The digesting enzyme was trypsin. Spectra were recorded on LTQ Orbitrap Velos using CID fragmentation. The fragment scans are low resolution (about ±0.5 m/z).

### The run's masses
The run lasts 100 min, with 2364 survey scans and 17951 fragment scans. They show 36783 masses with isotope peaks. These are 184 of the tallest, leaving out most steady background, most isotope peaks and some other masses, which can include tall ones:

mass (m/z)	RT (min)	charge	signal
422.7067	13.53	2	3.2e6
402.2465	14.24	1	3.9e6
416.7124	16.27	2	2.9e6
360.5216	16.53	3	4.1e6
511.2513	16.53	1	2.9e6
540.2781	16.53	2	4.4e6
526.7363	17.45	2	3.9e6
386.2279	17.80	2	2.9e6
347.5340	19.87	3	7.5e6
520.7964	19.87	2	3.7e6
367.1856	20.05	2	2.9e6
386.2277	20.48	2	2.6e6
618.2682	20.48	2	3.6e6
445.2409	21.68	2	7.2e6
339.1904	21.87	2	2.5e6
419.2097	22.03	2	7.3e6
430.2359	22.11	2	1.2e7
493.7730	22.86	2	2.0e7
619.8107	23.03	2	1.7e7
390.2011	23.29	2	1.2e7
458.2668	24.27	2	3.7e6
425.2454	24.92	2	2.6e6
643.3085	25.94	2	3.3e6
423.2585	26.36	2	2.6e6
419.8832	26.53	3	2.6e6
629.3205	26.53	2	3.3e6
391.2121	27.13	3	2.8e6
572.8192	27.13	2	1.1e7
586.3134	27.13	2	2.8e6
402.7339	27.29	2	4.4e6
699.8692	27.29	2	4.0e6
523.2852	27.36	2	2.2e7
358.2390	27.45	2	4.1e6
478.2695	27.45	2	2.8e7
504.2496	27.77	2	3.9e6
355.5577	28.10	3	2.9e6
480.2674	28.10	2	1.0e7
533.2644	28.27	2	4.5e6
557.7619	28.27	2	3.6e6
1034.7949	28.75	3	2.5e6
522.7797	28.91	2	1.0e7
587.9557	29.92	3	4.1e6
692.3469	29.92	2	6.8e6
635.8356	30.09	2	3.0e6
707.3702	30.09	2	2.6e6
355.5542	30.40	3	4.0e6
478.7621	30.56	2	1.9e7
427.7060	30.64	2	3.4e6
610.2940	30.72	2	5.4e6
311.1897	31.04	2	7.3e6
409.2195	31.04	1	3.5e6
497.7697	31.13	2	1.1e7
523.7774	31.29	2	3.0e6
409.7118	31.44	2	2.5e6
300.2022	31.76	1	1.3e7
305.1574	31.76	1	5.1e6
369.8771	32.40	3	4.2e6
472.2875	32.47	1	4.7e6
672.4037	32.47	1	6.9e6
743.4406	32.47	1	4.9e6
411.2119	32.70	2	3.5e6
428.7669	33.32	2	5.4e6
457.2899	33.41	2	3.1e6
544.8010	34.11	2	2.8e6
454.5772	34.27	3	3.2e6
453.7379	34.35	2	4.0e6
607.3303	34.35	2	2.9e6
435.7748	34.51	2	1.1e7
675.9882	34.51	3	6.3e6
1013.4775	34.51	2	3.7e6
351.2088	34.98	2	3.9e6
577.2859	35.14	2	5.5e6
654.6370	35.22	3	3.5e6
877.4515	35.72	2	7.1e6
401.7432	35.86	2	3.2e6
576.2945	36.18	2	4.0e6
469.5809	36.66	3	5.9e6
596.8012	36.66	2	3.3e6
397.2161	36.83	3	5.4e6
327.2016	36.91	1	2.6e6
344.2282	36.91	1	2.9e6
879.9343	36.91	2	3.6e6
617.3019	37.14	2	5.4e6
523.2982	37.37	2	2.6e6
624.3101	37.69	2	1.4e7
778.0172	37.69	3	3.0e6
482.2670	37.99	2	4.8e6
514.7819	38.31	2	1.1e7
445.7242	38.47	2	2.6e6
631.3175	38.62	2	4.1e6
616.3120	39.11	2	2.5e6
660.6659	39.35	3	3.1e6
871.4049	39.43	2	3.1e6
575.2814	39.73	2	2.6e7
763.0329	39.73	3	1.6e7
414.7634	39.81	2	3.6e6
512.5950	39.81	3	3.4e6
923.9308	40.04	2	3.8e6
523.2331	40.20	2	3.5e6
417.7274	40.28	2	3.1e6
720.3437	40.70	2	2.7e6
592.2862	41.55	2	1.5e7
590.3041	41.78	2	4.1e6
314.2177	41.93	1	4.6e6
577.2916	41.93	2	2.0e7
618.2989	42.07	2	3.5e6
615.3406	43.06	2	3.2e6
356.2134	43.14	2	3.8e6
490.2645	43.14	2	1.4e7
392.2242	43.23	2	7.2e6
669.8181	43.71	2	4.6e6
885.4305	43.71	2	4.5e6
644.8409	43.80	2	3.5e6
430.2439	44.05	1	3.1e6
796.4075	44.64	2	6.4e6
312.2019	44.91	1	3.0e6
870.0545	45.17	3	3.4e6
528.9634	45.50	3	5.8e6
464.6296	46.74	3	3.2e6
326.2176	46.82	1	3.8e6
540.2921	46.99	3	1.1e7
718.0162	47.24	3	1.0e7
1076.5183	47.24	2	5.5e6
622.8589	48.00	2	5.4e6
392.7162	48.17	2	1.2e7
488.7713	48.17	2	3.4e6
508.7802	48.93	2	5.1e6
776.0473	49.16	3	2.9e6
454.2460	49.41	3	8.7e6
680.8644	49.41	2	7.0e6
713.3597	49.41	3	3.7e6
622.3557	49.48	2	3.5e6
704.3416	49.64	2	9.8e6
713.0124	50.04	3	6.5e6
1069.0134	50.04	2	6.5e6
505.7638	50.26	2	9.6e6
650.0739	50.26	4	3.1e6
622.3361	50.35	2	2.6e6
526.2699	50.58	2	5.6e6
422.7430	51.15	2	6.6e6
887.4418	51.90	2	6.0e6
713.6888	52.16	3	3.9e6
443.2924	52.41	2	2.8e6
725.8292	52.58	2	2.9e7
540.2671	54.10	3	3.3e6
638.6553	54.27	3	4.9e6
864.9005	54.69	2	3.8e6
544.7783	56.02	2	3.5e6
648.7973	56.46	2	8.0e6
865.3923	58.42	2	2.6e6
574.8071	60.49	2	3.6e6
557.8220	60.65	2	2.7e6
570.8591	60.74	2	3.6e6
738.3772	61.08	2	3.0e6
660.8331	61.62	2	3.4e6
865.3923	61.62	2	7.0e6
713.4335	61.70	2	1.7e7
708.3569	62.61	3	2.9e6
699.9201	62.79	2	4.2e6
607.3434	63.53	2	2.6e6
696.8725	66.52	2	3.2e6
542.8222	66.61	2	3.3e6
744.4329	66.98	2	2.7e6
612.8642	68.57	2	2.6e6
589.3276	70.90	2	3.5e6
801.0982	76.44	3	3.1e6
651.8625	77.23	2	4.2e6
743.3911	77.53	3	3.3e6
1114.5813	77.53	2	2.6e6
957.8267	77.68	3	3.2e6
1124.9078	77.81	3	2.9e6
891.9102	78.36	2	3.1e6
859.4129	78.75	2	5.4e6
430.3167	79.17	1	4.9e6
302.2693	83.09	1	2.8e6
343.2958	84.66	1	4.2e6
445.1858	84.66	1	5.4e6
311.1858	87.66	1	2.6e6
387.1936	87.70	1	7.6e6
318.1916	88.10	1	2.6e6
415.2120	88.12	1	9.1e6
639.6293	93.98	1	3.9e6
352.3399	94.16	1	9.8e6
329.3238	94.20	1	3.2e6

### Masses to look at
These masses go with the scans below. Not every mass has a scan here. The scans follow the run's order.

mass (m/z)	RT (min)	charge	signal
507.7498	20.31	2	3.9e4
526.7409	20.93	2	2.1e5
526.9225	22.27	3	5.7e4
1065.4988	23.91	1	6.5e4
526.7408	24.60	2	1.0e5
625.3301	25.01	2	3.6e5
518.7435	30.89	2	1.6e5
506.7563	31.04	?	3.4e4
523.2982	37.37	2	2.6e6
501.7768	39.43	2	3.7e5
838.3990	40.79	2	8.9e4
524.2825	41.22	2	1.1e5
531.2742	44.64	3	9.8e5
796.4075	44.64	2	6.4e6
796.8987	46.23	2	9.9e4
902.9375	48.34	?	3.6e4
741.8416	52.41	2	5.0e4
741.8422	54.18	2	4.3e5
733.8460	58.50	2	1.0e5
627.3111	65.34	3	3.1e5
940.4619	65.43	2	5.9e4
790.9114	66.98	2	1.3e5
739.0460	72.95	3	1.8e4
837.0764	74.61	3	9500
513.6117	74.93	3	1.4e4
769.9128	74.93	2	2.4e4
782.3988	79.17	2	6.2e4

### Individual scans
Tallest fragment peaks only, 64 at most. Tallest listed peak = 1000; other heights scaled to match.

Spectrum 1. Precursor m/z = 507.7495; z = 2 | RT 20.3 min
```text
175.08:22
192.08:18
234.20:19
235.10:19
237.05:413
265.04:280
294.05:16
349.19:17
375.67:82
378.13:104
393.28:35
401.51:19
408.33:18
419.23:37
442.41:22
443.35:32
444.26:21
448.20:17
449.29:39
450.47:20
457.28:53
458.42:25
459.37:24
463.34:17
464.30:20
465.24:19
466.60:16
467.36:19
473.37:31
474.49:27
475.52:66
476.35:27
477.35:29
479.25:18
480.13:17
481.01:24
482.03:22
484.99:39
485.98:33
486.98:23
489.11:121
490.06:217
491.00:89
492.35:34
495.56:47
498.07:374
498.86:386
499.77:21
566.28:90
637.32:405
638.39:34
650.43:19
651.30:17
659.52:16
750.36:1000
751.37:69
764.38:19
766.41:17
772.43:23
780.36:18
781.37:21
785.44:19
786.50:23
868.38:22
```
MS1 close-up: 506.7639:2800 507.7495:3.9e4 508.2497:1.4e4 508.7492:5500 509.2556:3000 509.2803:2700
Fragment annotation:
y7: 750.36
a2: 237.05
y6: 637.32
precursor-H2O++: 498.86
b2: 265.04
b3: 378.13
y5: 566.28
y7++: 375.67
y7 isotope: 751.37
y8++: 457.28
b4: 449.29
y4: 419.23
y6 isotope: 638.39
b8: 868.38
b7: 781.37
y2: 234.20
Proposed peptide: TYLAM[+15.9949]NASK
Probability: 99%

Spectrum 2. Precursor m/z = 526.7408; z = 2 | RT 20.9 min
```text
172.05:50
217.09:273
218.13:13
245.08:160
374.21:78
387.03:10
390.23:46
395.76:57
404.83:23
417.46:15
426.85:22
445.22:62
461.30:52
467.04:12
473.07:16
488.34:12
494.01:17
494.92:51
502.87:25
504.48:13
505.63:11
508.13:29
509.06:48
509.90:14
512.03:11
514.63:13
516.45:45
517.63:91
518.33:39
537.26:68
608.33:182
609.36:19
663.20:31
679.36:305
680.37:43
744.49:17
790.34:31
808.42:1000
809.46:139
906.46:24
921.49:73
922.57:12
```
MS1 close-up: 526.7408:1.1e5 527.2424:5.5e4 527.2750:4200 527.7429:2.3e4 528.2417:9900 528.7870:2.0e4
Fragment annotation:
y8: 808.42
y7: 679.36
a2: 217.09
y6: 608.33
b2: 245.08
y8 isotope: 809.46
precursor-H2O++: 517.63
b3: 374.21
y9: 921.49
y5: 537.26
b4: 445.22
y8-H2O++: 395.76
y9++: 461.30
y4: 390.23
y7 isotope: 680.37
b6: 663.20
y8-H2O: 790.34
b9: 906.46
y8++: 404.83
y6 isotope: 609.36
y9 isotope: 922.57
Proposed peptide: MIEAAM[+15.9949]GGEK
Probability: 99%

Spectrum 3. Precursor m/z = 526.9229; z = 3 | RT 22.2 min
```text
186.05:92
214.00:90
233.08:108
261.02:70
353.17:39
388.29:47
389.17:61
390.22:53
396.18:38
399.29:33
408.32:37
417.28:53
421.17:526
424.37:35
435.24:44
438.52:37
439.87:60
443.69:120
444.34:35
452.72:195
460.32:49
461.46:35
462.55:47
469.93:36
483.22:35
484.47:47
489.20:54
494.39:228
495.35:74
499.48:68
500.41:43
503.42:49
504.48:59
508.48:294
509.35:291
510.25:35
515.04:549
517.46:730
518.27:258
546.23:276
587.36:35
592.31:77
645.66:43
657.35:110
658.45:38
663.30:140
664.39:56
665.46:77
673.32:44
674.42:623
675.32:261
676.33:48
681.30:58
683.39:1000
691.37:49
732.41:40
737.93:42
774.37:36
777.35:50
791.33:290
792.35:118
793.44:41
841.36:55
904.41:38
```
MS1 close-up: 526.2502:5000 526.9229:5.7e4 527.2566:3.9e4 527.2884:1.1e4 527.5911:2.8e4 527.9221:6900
Fragment annotation:
y13++: 683.39
b10++: 517.46
y13-H2O++: 674.42
y5: 546.23
b9++: 452.72
b9-H2O++: 443.69
y6-H2O: 657.35
a2: 186.05
b2: 214.00
b8++: 417.28
y3: 388.29
b7: 732.41
y6-H2O isotope: 658.45
b9: 904.41
y8++: 424.37
b4: 399.29
Proposed peptide: NVGKDAM[+15.9949]TAEGTVNR
Probability: 99%

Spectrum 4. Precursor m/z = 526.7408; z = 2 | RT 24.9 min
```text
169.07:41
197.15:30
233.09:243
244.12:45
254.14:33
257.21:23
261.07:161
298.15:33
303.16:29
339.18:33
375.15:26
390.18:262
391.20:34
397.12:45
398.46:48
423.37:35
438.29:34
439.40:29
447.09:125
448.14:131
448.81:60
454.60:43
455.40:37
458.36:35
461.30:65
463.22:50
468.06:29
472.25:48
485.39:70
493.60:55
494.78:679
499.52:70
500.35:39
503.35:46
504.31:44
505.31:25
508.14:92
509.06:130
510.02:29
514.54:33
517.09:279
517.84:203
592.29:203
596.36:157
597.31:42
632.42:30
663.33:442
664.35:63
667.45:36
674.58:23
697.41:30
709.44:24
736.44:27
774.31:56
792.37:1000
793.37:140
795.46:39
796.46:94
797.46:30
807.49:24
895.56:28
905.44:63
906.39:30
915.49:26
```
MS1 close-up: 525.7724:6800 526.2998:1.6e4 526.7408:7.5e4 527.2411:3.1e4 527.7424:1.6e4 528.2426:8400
Fragment annotation:
y8: 792.37
y7: 663.33
b3 or y4: 390.18
a2: 233.09
precursor-H2O++: 517.84
y6: 592.29
b2: 261.07
y8 isotope: 793.37
b4: 461.30
y9: 905.44
y7 isotope: 664.35
y8-H2O: 774.31
b9: 906.39
Proposed peptide: M[+15.9949]IEAAMGGEK
Probability: 98%

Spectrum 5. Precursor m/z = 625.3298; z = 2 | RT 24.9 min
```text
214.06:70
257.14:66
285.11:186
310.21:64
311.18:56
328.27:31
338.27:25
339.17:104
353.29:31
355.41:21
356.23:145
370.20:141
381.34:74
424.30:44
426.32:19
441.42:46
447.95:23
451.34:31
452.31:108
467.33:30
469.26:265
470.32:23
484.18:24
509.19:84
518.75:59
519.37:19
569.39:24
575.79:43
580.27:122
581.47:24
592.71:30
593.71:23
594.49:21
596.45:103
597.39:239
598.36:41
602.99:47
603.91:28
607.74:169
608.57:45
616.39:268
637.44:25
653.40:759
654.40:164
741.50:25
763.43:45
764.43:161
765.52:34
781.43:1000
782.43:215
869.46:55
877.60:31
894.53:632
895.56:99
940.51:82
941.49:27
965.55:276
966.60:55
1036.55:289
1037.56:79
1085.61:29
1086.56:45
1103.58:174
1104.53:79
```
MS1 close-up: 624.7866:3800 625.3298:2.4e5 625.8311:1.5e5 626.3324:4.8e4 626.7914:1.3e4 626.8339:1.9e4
Fragment annotation:
y7: 781.43
y6: 653.40
y8: 894.53
y10: 1036.55
y9: 965.55
precursor-H2O++: 616.39
b5: 469.26
b6: 597.39
y7 isotope: 782.43
b3: 285.11
b11: 1103.58
b7: 654.40
y7-NH3: 764.43
b4: 356.23
b6-NH3: 580.27
b5-NH3: 452.31
b4-NH3: 339.17
y5: 596.45
y8 isotope: 895.56
y4: 509.19
b10: 940.51
b11 isotope: 1104.53
y10 isotope: 1037.56
y3: 381.34
b2: 214.06
a3: 257.14
y2: 310.21
b9: 869.46
y9 isotope: 966.60
a5: 441.42
y7-H2O: 763.43
b11-NH3: 1086.56
y11++: 575.79
b6 isotope: 598.36
y7-NH3 isotope: 765.52
b5-H2O: 451.34
a4: 328.27
b11-H2O: 1085.61
b10 isotope: 941.49
b4-H2O: 338.27
b8: 741.50
b7-NH3: 637.44
b6-NH3 isotope: 581.47
a6: 569.39
y8++: 447.95
b5 isotope: 470.32
Proposed peptide: VNAAIQGSQAYK
Probability: 99%

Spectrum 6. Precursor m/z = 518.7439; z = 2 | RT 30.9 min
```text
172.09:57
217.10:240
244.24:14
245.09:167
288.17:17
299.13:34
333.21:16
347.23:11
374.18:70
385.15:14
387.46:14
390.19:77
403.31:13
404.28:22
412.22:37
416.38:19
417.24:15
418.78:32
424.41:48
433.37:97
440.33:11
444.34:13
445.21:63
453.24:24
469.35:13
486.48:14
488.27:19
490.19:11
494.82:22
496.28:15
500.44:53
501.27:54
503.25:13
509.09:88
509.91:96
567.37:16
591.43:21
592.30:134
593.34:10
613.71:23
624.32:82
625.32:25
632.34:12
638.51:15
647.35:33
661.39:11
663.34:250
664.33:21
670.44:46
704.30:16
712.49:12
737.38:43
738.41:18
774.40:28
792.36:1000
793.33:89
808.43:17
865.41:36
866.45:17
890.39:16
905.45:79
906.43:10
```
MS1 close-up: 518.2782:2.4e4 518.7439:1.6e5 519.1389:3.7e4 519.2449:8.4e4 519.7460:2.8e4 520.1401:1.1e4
Compared with scan 2, this peptide measures about 15.99 Da lighter. The peaks in common include scan 2's b2, b3, b4 and y4. Shifted by that mass: that scan's b6 to 647.35, y6 to 592.30, y7 to 663.34, y8 to 792.36, y9 to 905.45.
Fragment annotation:
y8: 792.36
y7: 663.34
a2: 217.10
b2: 245.09
y6: 592.30
precursor-H2O++: 509.91
y8 isotope: 793.33
y9: 905.45
y4: 390.19
b3: 374.18
b4: 445.21
b6: 647.35
y8-H2O: 774.40
y9++: 453.24
y7 isotope: 664.33
y9 isotope: 906.43
y6 isotope: 593.34
Proposed peptide: MIEAAMGGEK
Probability: 99%

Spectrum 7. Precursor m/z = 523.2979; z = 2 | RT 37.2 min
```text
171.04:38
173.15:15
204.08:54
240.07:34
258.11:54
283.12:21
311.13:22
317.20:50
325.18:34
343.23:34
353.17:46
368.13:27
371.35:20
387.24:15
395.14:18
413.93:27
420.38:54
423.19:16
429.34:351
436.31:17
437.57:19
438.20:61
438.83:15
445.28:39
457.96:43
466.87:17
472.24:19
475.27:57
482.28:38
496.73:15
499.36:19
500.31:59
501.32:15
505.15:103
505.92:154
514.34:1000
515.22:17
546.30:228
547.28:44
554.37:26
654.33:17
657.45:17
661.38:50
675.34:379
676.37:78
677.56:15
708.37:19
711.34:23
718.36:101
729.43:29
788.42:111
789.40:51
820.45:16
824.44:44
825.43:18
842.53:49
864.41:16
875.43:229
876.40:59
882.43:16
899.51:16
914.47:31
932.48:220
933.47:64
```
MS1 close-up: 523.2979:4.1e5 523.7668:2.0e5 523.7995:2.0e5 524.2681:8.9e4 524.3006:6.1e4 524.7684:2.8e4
Fragment annotation:
precursor-H2O++: 514.34
y6: 675.34
y8-H2O++: 429.34
y8: 875.43
y5: 546.30
y9: 932.48
y7: 788.42
y6 isotope: 676.37
y9 isotope: 933.47
y8++: 438.20
y8 isotope: 876.40
b5: 500.31
b3: 258.11
y2: 204.08
y7 isotope: 789.40
y3: 317.20
b8: 842.53
b4-H2O: 353.17
b8-H2O: 824.44
y5 isotope: 547.28
y4: 445.28
b5-H2O: 482.28
b2: 171.04
a4: 343.23
b3-H2O: 240.07
y9-H2O: 914.47
b7: 729.43
b7-H2O: 711.34
b5 isotope: 501.32
Proposed peptide: IGSLETQLGK
Probability: 99%

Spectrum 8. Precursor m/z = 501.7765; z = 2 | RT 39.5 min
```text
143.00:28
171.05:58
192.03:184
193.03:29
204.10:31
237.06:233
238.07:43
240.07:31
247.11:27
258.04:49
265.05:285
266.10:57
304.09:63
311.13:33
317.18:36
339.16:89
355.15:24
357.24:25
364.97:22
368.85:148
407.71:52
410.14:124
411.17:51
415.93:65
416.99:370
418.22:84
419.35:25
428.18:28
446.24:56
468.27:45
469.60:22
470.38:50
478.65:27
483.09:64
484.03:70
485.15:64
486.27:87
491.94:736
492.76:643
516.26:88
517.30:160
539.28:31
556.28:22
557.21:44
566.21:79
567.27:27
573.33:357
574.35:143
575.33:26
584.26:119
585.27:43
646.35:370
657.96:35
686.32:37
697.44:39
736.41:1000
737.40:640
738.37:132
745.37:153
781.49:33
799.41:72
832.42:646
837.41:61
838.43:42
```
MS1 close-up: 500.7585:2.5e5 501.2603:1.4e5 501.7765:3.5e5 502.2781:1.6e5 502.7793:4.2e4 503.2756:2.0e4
Fragment annotation:
y8: 832.42
y8++: 416.99
y6: 646.35
y5: 517.30
y7: 745.37
b4-H2O: 339.16
b5: 486.27
b8: 799.41
b2: 171.05
y4: 446.24
b5-H2O: 468.27
b6: 557.21
b7: 686.32
y3: 317.18
b8-H2O: 781.49
y2: 204.10
b6-H2O: 539.28
b3-H2O: 240.07
b4: 357.24
Proposed peptide: GISVEAEIGK
Probability: 99%

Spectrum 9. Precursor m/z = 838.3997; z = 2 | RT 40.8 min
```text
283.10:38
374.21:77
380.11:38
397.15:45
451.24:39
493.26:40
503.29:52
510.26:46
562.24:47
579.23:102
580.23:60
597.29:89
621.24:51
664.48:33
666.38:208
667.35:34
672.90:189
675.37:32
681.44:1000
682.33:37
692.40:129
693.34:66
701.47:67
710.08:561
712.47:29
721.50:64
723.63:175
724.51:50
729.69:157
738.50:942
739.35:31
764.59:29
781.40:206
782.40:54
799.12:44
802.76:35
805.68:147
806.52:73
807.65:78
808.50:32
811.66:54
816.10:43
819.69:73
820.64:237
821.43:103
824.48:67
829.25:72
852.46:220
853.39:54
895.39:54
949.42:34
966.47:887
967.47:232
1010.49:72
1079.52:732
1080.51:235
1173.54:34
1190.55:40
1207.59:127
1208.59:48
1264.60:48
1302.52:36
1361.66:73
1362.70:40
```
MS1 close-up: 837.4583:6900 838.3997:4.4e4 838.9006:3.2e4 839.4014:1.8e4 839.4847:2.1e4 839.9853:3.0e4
Fragment annotation:
y13++: 681.44
y15++: 738.50
y9: 966.47
y10: 1079.52
y14++: 710.08
y10 isotope: 1080.51
y9 isotope: 967.47
y8: 852.46
y6: 666.38
y7: 781.40
b8-H2O: 692.40
y11: 1207.59
b7-H2O: 579.23
b7: 597.29
y4: 374.21
y13: 1361.66
b11: 1010.49
b9: 824.48
y7 isotope: 782.40
b10: 895.39
y8 isotope: 853.39
y5: 503.29
y11 isotope: 1208.59
y12: 1264.60
y11-NH3: 1190.55
y13 isotope: 1362.70
b6-H2O: 451.24
b13: 1302.52
y6 isotope: 667.35
y9-NH3: 949.42
b12: 1173.54
Proposed peptide: AEGGPGQINADYEGGIK
Probability: 99%

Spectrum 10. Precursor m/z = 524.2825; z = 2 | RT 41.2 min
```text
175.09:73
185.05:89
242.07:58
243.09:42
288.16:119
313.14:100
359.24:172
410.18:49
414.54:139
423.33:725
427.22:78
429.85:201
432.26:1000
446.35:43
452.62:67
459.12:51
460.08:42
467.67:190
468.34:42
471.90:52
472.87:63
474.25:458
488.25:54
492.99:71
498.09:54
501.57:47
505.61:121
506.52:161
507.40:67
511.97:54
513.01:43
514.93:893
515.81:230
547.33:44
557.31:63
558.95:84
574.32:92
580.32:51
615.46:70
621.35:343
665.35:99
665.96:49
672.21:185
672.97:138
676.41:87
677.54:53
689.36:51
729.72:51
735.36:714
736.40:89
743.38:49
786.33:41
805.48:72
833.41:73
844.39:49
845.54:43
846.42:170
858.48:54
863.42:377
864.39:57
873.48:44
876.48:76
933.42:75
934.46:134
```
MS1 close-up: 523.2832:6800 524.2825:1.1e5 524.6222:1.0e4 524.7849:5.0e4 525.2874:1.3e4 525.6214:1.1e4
Fragment annotation:
y7++: 432.26
precursor-H2O++: 514.93
y7-H2O++: 423.33
y6: 735.36
y4: 474.25
y7: 863.42
y5: 621.35
y8++: 467.67
b6-NH3: 672.21
y3: 359.24
y7-NH3: 846.42
y8: 934.46
y2: 288.16
b3: 313.14
b5: 574.32
b2: 185.05
y6 isotope: 736.40
b4: 427.22
y1: 175.09
b5-NH3: 557.31
y7 isotope: 864.39
b6: 689.36
b7-NH3: 743.38
b4-NH3: 410.18
b8: 873.48
Proposed peptide: LAQNFDALR
Probability: 98%

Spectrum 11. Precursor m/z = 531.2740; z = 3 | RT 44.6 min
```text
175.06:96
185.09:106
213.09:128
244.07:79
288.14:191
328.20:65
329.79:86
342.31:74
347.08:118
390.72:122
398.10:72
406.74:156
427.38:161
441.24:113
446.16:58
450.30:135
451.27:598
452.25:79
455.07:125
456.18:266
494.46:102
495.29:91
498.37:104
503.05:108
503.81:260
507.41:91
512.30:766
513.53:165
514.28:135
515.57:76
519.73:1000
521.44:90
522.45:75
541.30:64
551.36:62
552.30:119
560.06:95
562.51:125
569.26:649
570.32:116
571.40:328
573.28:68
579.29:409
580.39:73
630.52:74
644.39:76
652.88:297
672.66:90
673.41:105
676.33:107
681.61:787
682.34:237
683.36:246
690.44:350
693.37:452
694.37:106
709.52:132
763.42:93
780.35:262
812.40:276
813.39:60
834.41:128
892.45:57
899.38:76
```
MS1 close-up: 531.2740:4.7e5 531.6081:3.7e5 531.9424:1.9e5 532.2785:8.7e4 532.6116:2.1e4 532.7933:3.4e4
Fragment annotation:
y8++: 512.30
b5: 569.26
y3: 451.27
y5: 693.37
y4: 579.29
y11++: 690.44
b10++: 571.40
b11++: 652.88
b7: 812.40
b4: 456.18
y6: 780.35
b6: 683.36
y2: 288.14
b7++: 406.74
b8++: 450.30
b12++: 709.52
b2: 213.09
y6++: 390.72
b5-NH3: 552.30
b5 isotope: 570.32
b8-H2O++: 441.24
y5-NH3: 676.33
a2: 185.09
y5 isotope: 694.37
b9-H2O++: 498.37
y1: 175.06
b9++: 507.41
y3 isotope: 452.25
b8: 899.38
b6++: 342.31
y4 isotope: 580.39
b3: 328.20
a5: 541.30
b5-H2O: 551.36
b7 isotope: 813.39
y7-H2O++: 446.16
y7-NH3: 892.45
Proposed peptide: LVDQINESNQYIR
Probability: 99%

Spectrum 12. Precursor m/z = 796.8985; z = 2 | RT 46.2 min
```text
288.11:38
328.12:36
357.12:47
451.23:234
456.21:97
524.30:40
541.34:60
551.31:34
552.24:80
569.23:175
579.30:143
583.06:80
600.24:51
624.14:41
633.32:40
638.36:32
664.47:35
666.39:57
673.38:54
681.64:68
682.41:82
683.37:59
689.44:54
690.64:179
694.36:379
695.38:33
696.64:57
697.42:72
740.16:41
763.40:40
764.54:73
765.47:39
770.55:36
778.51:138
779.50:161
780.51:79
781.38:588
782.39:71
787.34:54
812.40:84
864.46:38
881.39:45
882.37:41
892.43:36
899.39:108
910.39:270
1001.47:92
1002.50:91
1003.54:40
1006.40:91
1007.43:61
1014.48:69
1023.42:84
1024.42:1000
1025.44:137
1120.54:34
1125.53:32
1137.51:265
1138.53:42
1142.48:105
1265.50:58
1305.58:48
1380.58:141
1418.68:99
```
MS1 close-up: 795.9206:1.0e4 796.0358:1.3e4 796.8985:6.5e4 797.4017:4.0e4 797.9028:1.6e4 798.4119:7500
Compared with scan 11, this peptide measures about 0.98 Da heavier. Shared peaks include scan 11's b4, b6, b7, b8, y2, y3, y4 and y11++.
Fragment annotation:
y8: 1024.42
y6: 781.38
y5: 694.36
y7: 910.39
y9: 1137.51
y3: 451.23
y11++: 690.64
b5 or y9++: 569.23
y4: 579.30
y11: 1380.58
y8 isotope: 1025.44
b8: 899.39
b10: 1142.48
b12: 1418.68
b4: 456.21
y8-H2O: 1006.40
b7: 812.40
b5-NH3: 552.24
y6 isotope: 782.39
b9: 1014.48
a5: 541.34
b6: 683.37
y10: 1265.50
b6-NH3: 666.39
b11: 1305.58
b8-H2O: 881.39
y9 isotope: 1138.53
y10++: 633.32
y6-H2O: 763.40
y2: 288.11
b3: 328.12
y7-H2O: 892.43
y9-NH3: 1120.54
b5-H2O: 551.31
y5 isotope: 695.38
b10-NH3: 1125.53
Proposed peptide: LVDQINESN[+0.9840]QYIR
Probability: 98%

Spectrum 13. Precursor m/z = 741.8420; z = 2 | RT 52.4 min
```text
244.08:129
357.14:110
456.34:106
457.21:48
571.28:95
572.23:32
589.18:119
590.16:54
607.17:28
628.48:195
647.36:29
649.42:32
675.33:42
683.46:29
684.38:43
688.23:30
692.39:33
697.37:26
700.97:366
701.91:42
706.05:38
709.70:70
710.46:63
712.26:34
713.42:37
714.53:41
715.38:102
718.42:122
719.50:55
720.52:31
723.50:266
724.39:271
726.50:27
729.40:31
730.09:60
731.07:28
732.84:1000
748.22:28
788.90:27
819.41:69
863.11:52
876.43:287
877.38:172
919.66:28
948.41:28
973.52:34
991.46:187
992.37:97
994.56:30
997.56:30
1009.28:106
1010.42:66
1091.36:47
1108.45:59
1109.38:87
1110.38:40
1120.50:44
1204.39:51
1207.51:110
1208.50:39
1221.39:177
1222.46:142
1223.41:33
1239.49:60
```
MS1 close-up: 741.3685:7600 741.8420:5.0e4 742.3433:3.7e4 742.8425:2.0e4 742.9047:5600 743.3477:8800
Fragment annotation:
precursor-H2O++: 732.84
y8: 876.43
y9: 991.46
b11-H2O: 1221.39
y8 isotope: 877.38
y2: 244.08
y6: 718.42
b5-H2O: 589.18
y3: 357.14
y4: 456.34
b9-H2O: 1009.28
y9 isotope: 992.37
y5: 571.28
b10-NH3: 1109.38
y7: 819.41
b11: 1239.49
b10-H2O: 1108.45
y6 isotope: 719.50
b10-NH3 isotope: 1110.38
y9-H2O: 973.52
y5 isotope: 572.23
b7-NH3: 748.22
b5: 607.17
Proposed peptide: EM[+15.9949]SQDGTFDVLPK
Probability: 99%

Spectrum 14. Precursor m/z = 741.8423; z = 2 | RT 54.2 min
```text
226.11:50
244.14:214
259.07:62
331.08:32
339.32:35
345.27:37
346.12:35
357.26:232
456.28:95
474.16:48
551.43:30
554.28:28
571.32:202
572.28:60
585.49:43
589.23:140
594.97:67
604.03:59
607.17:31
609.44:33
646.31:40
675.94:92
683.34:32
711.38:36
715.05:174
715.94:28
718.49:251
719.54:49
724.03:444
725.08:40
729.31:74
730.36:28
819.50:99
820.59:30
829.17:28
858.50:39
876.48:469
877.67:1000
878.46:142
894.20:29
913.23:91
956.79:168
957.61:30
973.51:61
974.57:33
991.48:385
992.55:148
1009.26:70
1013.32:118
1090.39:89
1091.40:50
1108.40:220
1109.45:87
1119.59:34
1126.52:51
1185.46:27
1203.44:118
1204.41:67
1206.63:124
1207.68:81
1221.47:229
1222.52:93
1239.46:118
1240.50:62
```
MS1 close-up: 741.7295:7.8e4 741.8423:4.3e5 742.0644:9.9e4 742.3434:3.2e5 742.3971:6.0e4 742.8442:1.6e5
The same precursor as scan 13, but 2 min later. The peaks in common include that scan's y2, y3, y4, y5, y6, y7, y8 and y9.
Fragment annotation:
y8: 876.48
y9: 991.48
y6: 718.49
y3: 357.26
b11-H2O: 1221.47
b10-H2O: 1108.40
y2: 244.14
y5: 571.32
y9 isotope: 992.55
b5-H2O: 589.23
y11: 1206.63
b11: 1239.46
y7: 819.50
y4: 456.28
b10-H2O isotope: 1109.45
y11 isotope: 1207.68
b9-H2O: 1009.26
b2-H2O: 259.07
b11 isotope: 1240.50
y9-H2O: 973.51
y5 isotope: 572.28
b10: 1126.52
y2-H2O: 226.11
y6 isotope: 719.54
b4-H2O: 474.16
b6-H2O: 646.31
y8-H2O: 858.50
y3-H2O: 339.32
y10: 1119.59
b5: 607.17
y7 isotope: 820.59
y5-NH3: 554.28
Proposed peptide: EM[+15.9949]SQDGTFDVLPK
Probability: 99%

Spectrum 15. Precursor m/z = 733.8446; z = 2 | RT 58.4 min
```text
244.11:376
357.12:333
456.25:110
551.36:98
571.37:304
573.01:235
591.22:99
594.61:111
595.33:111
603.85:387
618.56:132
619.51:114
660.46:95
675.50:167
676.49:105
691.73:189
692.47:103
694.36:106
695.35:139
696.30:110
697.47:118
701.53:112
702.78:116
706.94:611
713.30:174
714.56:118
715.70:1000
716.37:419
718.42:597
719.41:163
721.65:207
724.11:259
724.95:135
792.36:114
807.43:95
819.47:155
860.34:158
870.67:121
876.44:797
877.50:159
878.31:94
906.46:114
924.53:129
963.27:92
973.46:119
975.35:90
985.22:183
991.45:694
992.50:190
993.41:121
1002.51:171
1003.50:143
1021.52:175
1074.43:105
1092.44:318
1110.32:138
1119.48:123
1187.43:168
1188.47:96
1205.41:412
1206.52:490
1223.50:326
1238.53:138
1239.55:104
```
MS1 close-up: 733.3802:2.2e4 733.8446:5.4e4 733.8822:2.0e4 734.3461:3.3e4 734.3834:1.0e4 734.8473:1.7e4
Relative to scan 13, this peptide measures about 15.99 Da lighter. Shared peaks include scan 13's y2, y3, y4, y5, y6, y7, y8 and y9. Shifted by that mass: that scan's b5 to 591.22, b11 to 1223.50.
Fragment annotation:
y8: 876.44
y9: 991.45
y6: 718.42
y11: 1206.52
b11-H2O: 1205.41
y11++: 603.85
y2: 244.11
y3: 357.12
b11: 1223.50
b10-H2O: 1092.44
y5: 571.37
y9 isotope: 992.50
y6 isotope: 719.41
y8 isotope: 877.50
y7: 819.47
b10: 1110.32
y10: 1119.48
y9-H2O: 973.46
y4: 456.25
b5: 591.22
Proposed peptide: EMSQDGTFDVLPK
Probability: 99%

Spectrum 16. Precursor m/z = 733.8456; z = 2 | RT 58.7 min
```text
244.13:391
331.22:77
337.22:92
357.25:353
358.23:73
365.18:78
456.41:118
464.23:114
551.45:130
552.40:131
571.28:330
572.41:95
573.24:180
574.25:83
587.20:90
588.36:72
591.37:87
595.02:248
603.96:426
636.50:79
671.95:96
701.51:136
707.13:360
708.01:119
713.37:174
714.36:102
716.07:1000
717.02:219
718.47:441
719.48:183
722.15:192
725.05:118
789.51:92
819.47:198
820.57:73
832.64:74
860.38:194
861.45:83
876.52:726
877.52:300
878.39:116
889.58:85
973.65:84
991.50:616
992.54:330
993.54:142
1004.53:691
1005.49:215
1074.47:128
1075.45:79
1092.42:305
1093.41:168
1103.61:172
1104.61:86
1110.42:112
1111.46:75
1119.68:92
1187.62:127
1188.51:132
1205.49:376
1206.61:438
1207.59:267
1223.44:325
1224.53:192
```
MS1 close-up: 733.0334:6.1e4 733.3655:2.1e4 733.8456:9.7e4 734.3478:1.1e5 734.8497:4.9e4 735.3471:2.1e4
The same precursor as scan 15 and at about the same time. Recurring here: scan 15's y5, y6, y7, y8, y9, y10, y11 and y11++.
Fragment annotation:
y8: 876.52
y9: 991.50
y6: 718.47
y11: 1206.61
y11++: 603.96
y2: 244.13
b11-H2O: 1205.49
y3: 357.25
y5: 571.28
y9 isotope: 992.54
b11: 1223.44
b10-H2O: 1092.42
y8 isotope: 877.52
y11 isotope: 1207.59
y7: 819.47
b11 isotope: 1224.53
y6 isotope: 719.48
b5-H2O: 573.24
precursor-H2O++: 725.05
y4: 456.41
b10: 1110.42
y5 isotope: 572.41
y10: 1119.68
b10 isotope: 1111.46
y7 isotope: 820.57
y3 isotope: 358.23
Proposed peptide: EMSQDGTFDVLPK
Probability: 99%

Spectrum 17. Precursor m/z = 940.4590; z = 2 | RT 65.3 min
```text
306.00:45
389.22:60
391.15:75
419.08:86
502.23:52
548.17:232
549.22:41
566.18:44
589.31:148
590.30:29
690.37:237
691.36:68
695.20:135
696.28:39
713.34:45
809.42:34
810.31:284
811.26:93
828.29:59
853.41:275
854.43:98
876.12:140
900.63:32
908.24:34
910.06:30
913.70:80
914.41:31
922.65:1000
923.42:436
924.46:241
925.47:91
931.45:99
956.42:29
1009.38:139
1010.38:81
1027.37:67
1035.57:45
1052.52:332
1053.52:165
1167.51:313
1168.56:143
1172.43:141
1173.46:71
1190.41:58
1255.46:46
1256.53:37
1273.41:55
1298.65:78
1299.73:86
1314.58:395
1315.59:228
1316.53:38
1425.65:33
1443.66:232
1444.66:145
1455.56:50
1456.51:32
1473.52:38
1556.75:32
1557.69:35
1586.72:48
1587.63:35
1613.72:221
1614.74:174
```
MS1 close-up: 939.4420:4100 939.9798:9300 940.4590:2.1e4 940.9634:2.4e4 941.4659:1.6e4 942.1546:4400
Fragment annotation:
y11: 1314.58
y9: 1052.52
y10: 1167.51
b7-H2O: 810.31
y7: 853.41
y8: 924.46
y6: 690.37
b5-H2O: 548.17
y12: 1443.66
y11 isotope: 1315.59
y14: 1613.72
y14 isotope: 1614.74
y9 isotope: 1053.52
y5: 589.31
y12 isotope: 1444.66
y10 isotope: 1168.56
b10-H2O: 1172.43
y15++: 876.12
b9-H2O: 1009.38
b6-H2O: 695.20
precursor-H2O++: 931.45
y7 isotope: 854.43
b7-H2O isotope: 811.26
y8 isotope: 925.47
b4-H2O: 419.08
y6 isotope: 691.36
b9: 1027.37
y3: 389.22
b7: 828.29
b10: 1190.41
b11-H2O: 1273.41
y4: 502.23
b14-H2O: 1586.72
b3-H2O: 306.00
y9-NH3: 1035.57
b6: 713.34
b5: 566.18
b13-H2O: 1473.52
y13 isotope: 1557.69
y12-H2O: 1425.65
y13: 1556.75
y5 isotope: 590.30
b8: 956.42
Proposed peptide: EHGLEFDQAYTSLLTR
Probability: 99%

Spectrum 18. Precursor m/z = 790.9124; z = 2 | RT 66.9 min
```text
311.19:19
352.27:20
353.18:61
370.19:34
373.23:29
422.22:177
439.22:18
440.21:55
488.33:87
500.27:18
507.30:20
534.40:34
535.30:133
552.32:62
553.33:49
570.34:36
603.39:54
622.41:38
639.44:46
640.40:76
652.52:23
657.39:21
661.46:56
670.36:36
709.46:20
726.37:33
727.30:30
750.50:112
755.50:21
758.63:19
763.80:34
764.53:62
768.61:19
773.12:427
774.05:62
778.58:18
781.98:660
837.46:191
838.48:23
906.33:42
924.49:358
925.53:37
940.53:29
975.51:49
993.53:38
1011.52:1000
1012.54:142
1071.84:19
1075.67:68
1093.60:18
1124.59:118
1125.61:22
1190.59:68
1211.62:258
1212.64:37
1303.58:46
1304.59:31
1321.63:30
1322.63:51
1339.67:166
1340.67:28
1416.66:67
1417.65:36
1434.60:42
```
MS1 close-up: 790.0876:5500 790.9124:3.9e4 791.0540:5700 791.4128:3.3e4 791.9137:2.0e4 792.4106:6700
Fragment annotation:
y9: 1011.52
precursor-H2O++: 781.98
y8: 924.49
y11: 1211.62
y7: 837.46
y12: 1339.67
y9 isotope: 1012.54
y10: 1124.59
y6: 750.50
y4: 488.33
b6-NH3: 640.40
b10-H2O: 1075.67
b11-H2O: 1190.59
b13-H2O: 1416.66
b5-H2O: 552.32
b3-NH3: 353.18
b4-NH3: 440.21
y5: 603.39
y12-NH3: 1322.63
b12-H2O: 1303.58
b6-H2O: 639.44
y9-H2O: 993.53
y11 isotope: 1212.64
y8 isotope: 925.53
y12++: 670.36
b5: 570.34
b3: 370.19
b7-H2O: 726.37
b12: 1321.63
y3: 373.23
y12 isotope: 1340.67
y7 isotope: 838.48
y10 isotope: 1125.61
b6: 657.39
b3-H2O: 352.27
b10: 1093.60
b4-H2O: 439.22
Proposed peptide: QLQSISSSFDDLIK
Probability: 50%
Alternatives: QLQSLSSSFDDLIK, probability 50%

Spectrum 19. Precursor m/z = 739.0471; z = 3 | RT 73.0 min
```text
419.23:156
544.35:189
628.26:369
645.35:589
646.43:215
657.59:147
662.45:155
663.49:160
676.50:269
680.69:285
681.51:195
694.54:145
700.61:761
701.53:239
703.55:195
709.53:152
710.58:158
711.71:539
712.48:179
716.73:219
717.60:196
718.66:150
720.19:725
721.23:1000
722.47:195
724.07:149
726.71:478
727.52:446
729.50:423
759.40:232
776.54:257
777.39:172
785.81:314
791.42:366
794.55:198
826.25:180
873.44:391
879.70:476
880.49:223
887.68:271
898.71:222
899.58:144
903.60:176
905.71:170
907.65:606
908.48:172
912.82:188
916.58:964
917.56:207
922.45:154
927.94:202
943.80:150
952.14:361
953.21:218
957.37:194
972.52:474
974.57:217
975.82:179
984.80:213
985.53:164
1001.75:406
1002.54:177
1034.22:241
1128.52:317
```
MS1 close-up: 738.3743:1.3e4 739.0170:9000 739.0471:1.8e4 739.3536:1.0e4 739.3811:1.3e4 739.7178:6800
Fragment annotation:
y16++: 916.58
y13++ or b14-H2O++: 720.19
y5: 645.35
b9 or b18++: 972.52
y7 or b8: 873.44
b11: 1128.52
b15++: 785.81
y6: 759.40
y8: 974.57
y5 isotope: 646.43
y9++: 544.35
y3: 419.23
Proposed peptide: GLNVYDNPVGVLTNNPEFPR
Probability: 90%

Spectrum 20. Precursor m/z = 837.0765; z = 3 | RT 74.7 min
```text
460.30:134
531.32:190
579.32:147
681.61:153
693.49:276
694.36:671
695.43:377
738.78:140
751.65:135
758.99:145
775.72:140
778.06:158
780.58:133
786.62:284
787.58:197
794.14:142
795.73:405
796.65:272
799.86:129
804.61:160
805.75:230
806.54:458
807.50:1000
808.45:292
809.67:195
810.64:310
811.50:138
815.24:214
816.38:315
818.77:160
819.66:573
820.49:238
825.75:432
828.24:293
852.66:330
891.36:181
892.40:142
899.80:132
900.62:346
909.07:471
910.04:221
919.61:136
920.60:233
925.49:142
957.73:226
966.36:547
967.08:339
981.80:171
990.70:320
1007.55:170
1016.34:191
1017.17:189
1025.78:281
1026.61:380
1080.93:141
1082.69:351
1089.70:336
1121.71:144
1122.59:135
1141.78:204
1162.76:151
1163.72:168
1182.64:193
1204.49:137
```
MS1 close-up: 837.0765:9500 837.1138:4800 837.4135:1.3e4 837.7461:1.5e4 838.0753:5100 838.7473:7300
Fragment annotation:
y7: 807.50
y6: 694.36
y17++: 966.36
b14++: 795.73
y6 isotope: 695.43
y7 isotope: 808.45
b18++: 1025.78
y8: 920.60
y5: 531.32
y9: 1007.55
y20++: 1162.76
b5: 579.32
y10: 1121.71
y4: 460.30
Proposed peptide: NAM[+15.9949]FVPHYNLNANSIIYALN[+0.9840]GR
Probability: 50%
Alternatives: NAM[+15.9949]FVPHYN[+0.9840]LNANSIIYALNGR, probability 5%; anything else, probability 45%

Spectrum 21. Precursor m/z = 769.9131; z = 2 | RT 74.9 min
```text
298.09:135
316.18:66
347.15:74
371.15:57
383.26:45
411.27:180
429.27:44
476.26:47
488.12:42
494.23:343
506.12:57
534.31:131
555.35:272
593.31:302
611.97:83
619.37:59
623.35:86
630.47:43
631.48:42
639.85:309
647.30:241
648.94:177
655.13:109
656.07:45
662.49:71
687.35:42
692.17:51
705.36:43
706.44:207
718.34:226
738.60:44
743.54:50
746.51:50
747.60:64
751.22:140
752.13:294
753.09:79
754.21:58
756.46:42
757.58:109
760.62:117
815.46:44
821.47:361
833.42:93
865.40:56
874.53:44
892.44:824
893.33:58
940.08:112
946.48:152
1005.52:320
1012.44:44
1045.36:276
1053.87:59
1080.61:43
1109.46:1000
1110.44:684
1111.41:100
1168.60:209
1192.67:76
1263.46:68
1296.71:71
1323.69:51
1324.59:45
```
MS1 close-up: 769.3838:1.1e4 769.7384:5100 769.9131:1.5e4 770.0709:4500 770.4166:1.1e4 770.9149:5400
Fragment annotation:
y8: 892.44
y7: 821.47
y4: 494.23
y9: 1005.52
y11-H2O++: 639.85
y5: 593.31
b5: 647.30
b6: 718.34
y10: 1168.60
y6: 706.44
y7++: 411.27
y11++: 648.94
b8: 946.48
b4: 534.31
b7: 833.42
b10: 1192.67
y3: 347.15
y11: 1296.71
a5: 619.37
y8 isotope: 893.33
b3: 371.15
y4-H2O: 476.26
b7-H2O: 815.46
y8-H2O: 874.53
Proposed peptide: IEQYIADIVFATR
Probability: 99%

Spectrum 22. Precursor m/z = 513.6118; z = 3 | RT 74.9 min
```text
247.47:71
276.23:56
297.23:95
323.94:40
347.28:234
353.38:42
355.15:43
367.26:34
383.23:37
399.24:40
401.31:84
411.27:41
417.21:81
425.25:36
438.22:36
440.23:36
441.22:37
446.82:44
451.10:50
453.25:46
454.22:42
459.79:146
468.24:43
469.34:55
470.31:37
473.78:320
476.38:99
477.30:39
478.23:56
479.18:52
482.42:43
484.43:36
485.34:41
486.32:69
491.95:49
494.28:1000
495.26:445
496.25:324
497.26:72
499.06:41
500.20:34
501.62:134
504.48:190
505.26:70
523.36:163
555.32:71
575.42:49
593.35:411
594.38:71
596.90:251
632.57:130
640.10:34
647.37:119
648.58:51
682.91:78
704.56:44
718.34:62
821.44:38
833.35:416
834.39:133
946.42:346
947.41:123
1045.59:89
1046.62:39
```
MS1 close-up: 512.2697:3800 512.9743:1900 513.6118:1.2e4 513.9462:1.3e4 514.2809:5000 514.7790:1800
Same neutral mass as scan 21, in a different charge state and at about the same time. The peaks in common include that scan's b6, b7, b8, y3, y4, y5, y7 and y7++.
Fragment annotation:
y4: 494.28
y4 isotope: 495.26
b7: 833.35
y5: 593.35
b8: 946.42
b8++: 473.78
b10++: 596.90
y3: 347.28
b9++: 523.36
b7 isotope: 834.39
b11++: 632.57
b8 isotope: 947.41
b5: 647.37
y5++: 297.23
b9: 1045.59
b7++: 417.21
b12++: 682.91
y5 isotope: 594.38
b6: 718.34
y2: 276.23
y5-H2O: 575.42
y8++: 446.82
y7++: 411.27
b9 isotope: 1046.62
y7: 821.44
Proposed peptide: IEQYIADIVFATR
Probability: 99%

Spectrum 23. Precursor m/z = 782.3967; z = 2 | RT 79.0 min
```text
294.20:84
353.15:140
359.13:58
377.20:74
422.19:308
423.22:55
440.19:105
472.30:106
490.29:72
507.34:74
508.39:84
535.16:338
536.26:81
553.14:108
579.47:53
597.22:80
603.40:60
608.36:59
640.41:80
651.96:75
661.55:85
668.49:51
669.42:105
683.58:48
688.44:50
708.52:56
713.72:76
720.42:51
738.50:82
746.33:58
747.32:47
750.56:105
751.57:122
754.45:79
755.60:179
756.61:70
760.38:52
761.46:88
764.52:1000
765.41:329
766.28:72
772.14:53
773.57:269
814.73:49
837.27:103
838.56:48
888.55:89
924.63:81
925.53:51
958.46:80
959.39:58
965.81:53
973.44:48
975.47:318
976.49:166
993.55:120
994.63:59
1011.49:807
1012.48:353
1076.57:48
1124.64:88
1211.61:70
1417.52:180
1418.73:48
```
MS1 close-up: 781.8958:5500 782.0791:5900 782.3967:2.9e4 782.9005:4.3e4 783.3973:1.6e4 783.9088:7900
Fragment annotation:
y9: 1011.49
y9 isotope: 1012.48
b5-H2O: 535.16
b4-H2O: 422.19
precursor-H2O++: 773.57
b13: 1417.52
b3: 353.15
y9-H2O: 993.55
b5: 553.14
b4: 440.19
y6: 750.56
y7: 837.27
y10: 1124.64
y12-H2O++: 661.55
y8: 924.63
b6: 640.41
y11: 1211.61
y5: 603.40
y9-H2O isotope: 994.63
y8 isotope: 925.53
b10: 1076.57
Proposed peptide: [-17.0265]-QLQSISSSFDDLIK
Probability: 50%
Alternatives: [-17.0265]-QLQSLSSSFDDLIK, probability 50%

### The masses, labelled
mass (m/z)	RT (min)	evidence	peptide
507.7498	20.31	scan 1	TYLAM[+15.9949]NASK
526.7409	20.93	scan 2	MIEAAM[+15.9949]GGEK
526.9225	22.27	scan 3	NVGKDAM[+15.9949]TAEGTVNR
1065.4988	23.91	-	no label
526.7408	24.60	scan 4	M[+15.9949]IEAAMGGEK
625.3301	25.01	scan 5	VNAAIQGSQAYK
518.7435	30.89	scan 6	MIEAAMGGEK
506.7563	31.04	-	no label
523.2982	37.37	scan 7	IGSLETQLGK
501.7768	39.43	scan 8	GISVEAEIGK
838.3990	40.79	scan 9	AEGGPGQINADYEGGIK
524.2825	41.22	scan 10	LAQNFDALR
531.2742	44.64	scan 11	LVDQINESNQYIR
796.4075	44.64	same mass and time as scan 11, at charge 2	LVDQINESNQYIR
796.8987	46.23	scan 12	LVDQINESN[+0.9840]QYIR
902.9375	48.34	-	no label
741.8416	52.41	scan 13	EM[+15.9949]SQDGTFDVLPK
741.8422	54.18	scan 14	EM[+15.9949]SQDGTFDVLPK
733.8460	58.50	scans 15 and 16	EMSQDGTFDVLPK
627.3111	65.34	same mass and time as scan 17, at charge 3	EHGLEFDQAYTSLLTR
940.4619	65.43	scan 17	EHGLEFDQAYTSLLTR
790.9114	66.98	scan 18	QLQSISSSFDDLIK (I or L uncertain)
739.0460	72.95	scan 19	GLNVYDNPVGVLTNNPEFPR
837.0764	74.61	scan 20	NAM[+15.9949]FVPHYNLNANSIIYALN[+0.9840]GR (only a guess)
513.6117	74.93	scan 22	IEQYIADIVFATR
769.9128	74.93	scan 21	IEQYIADIVFATR
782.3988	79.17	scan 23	[-17.0265]-QLQSISSSFDDLIK (I or L uncertain)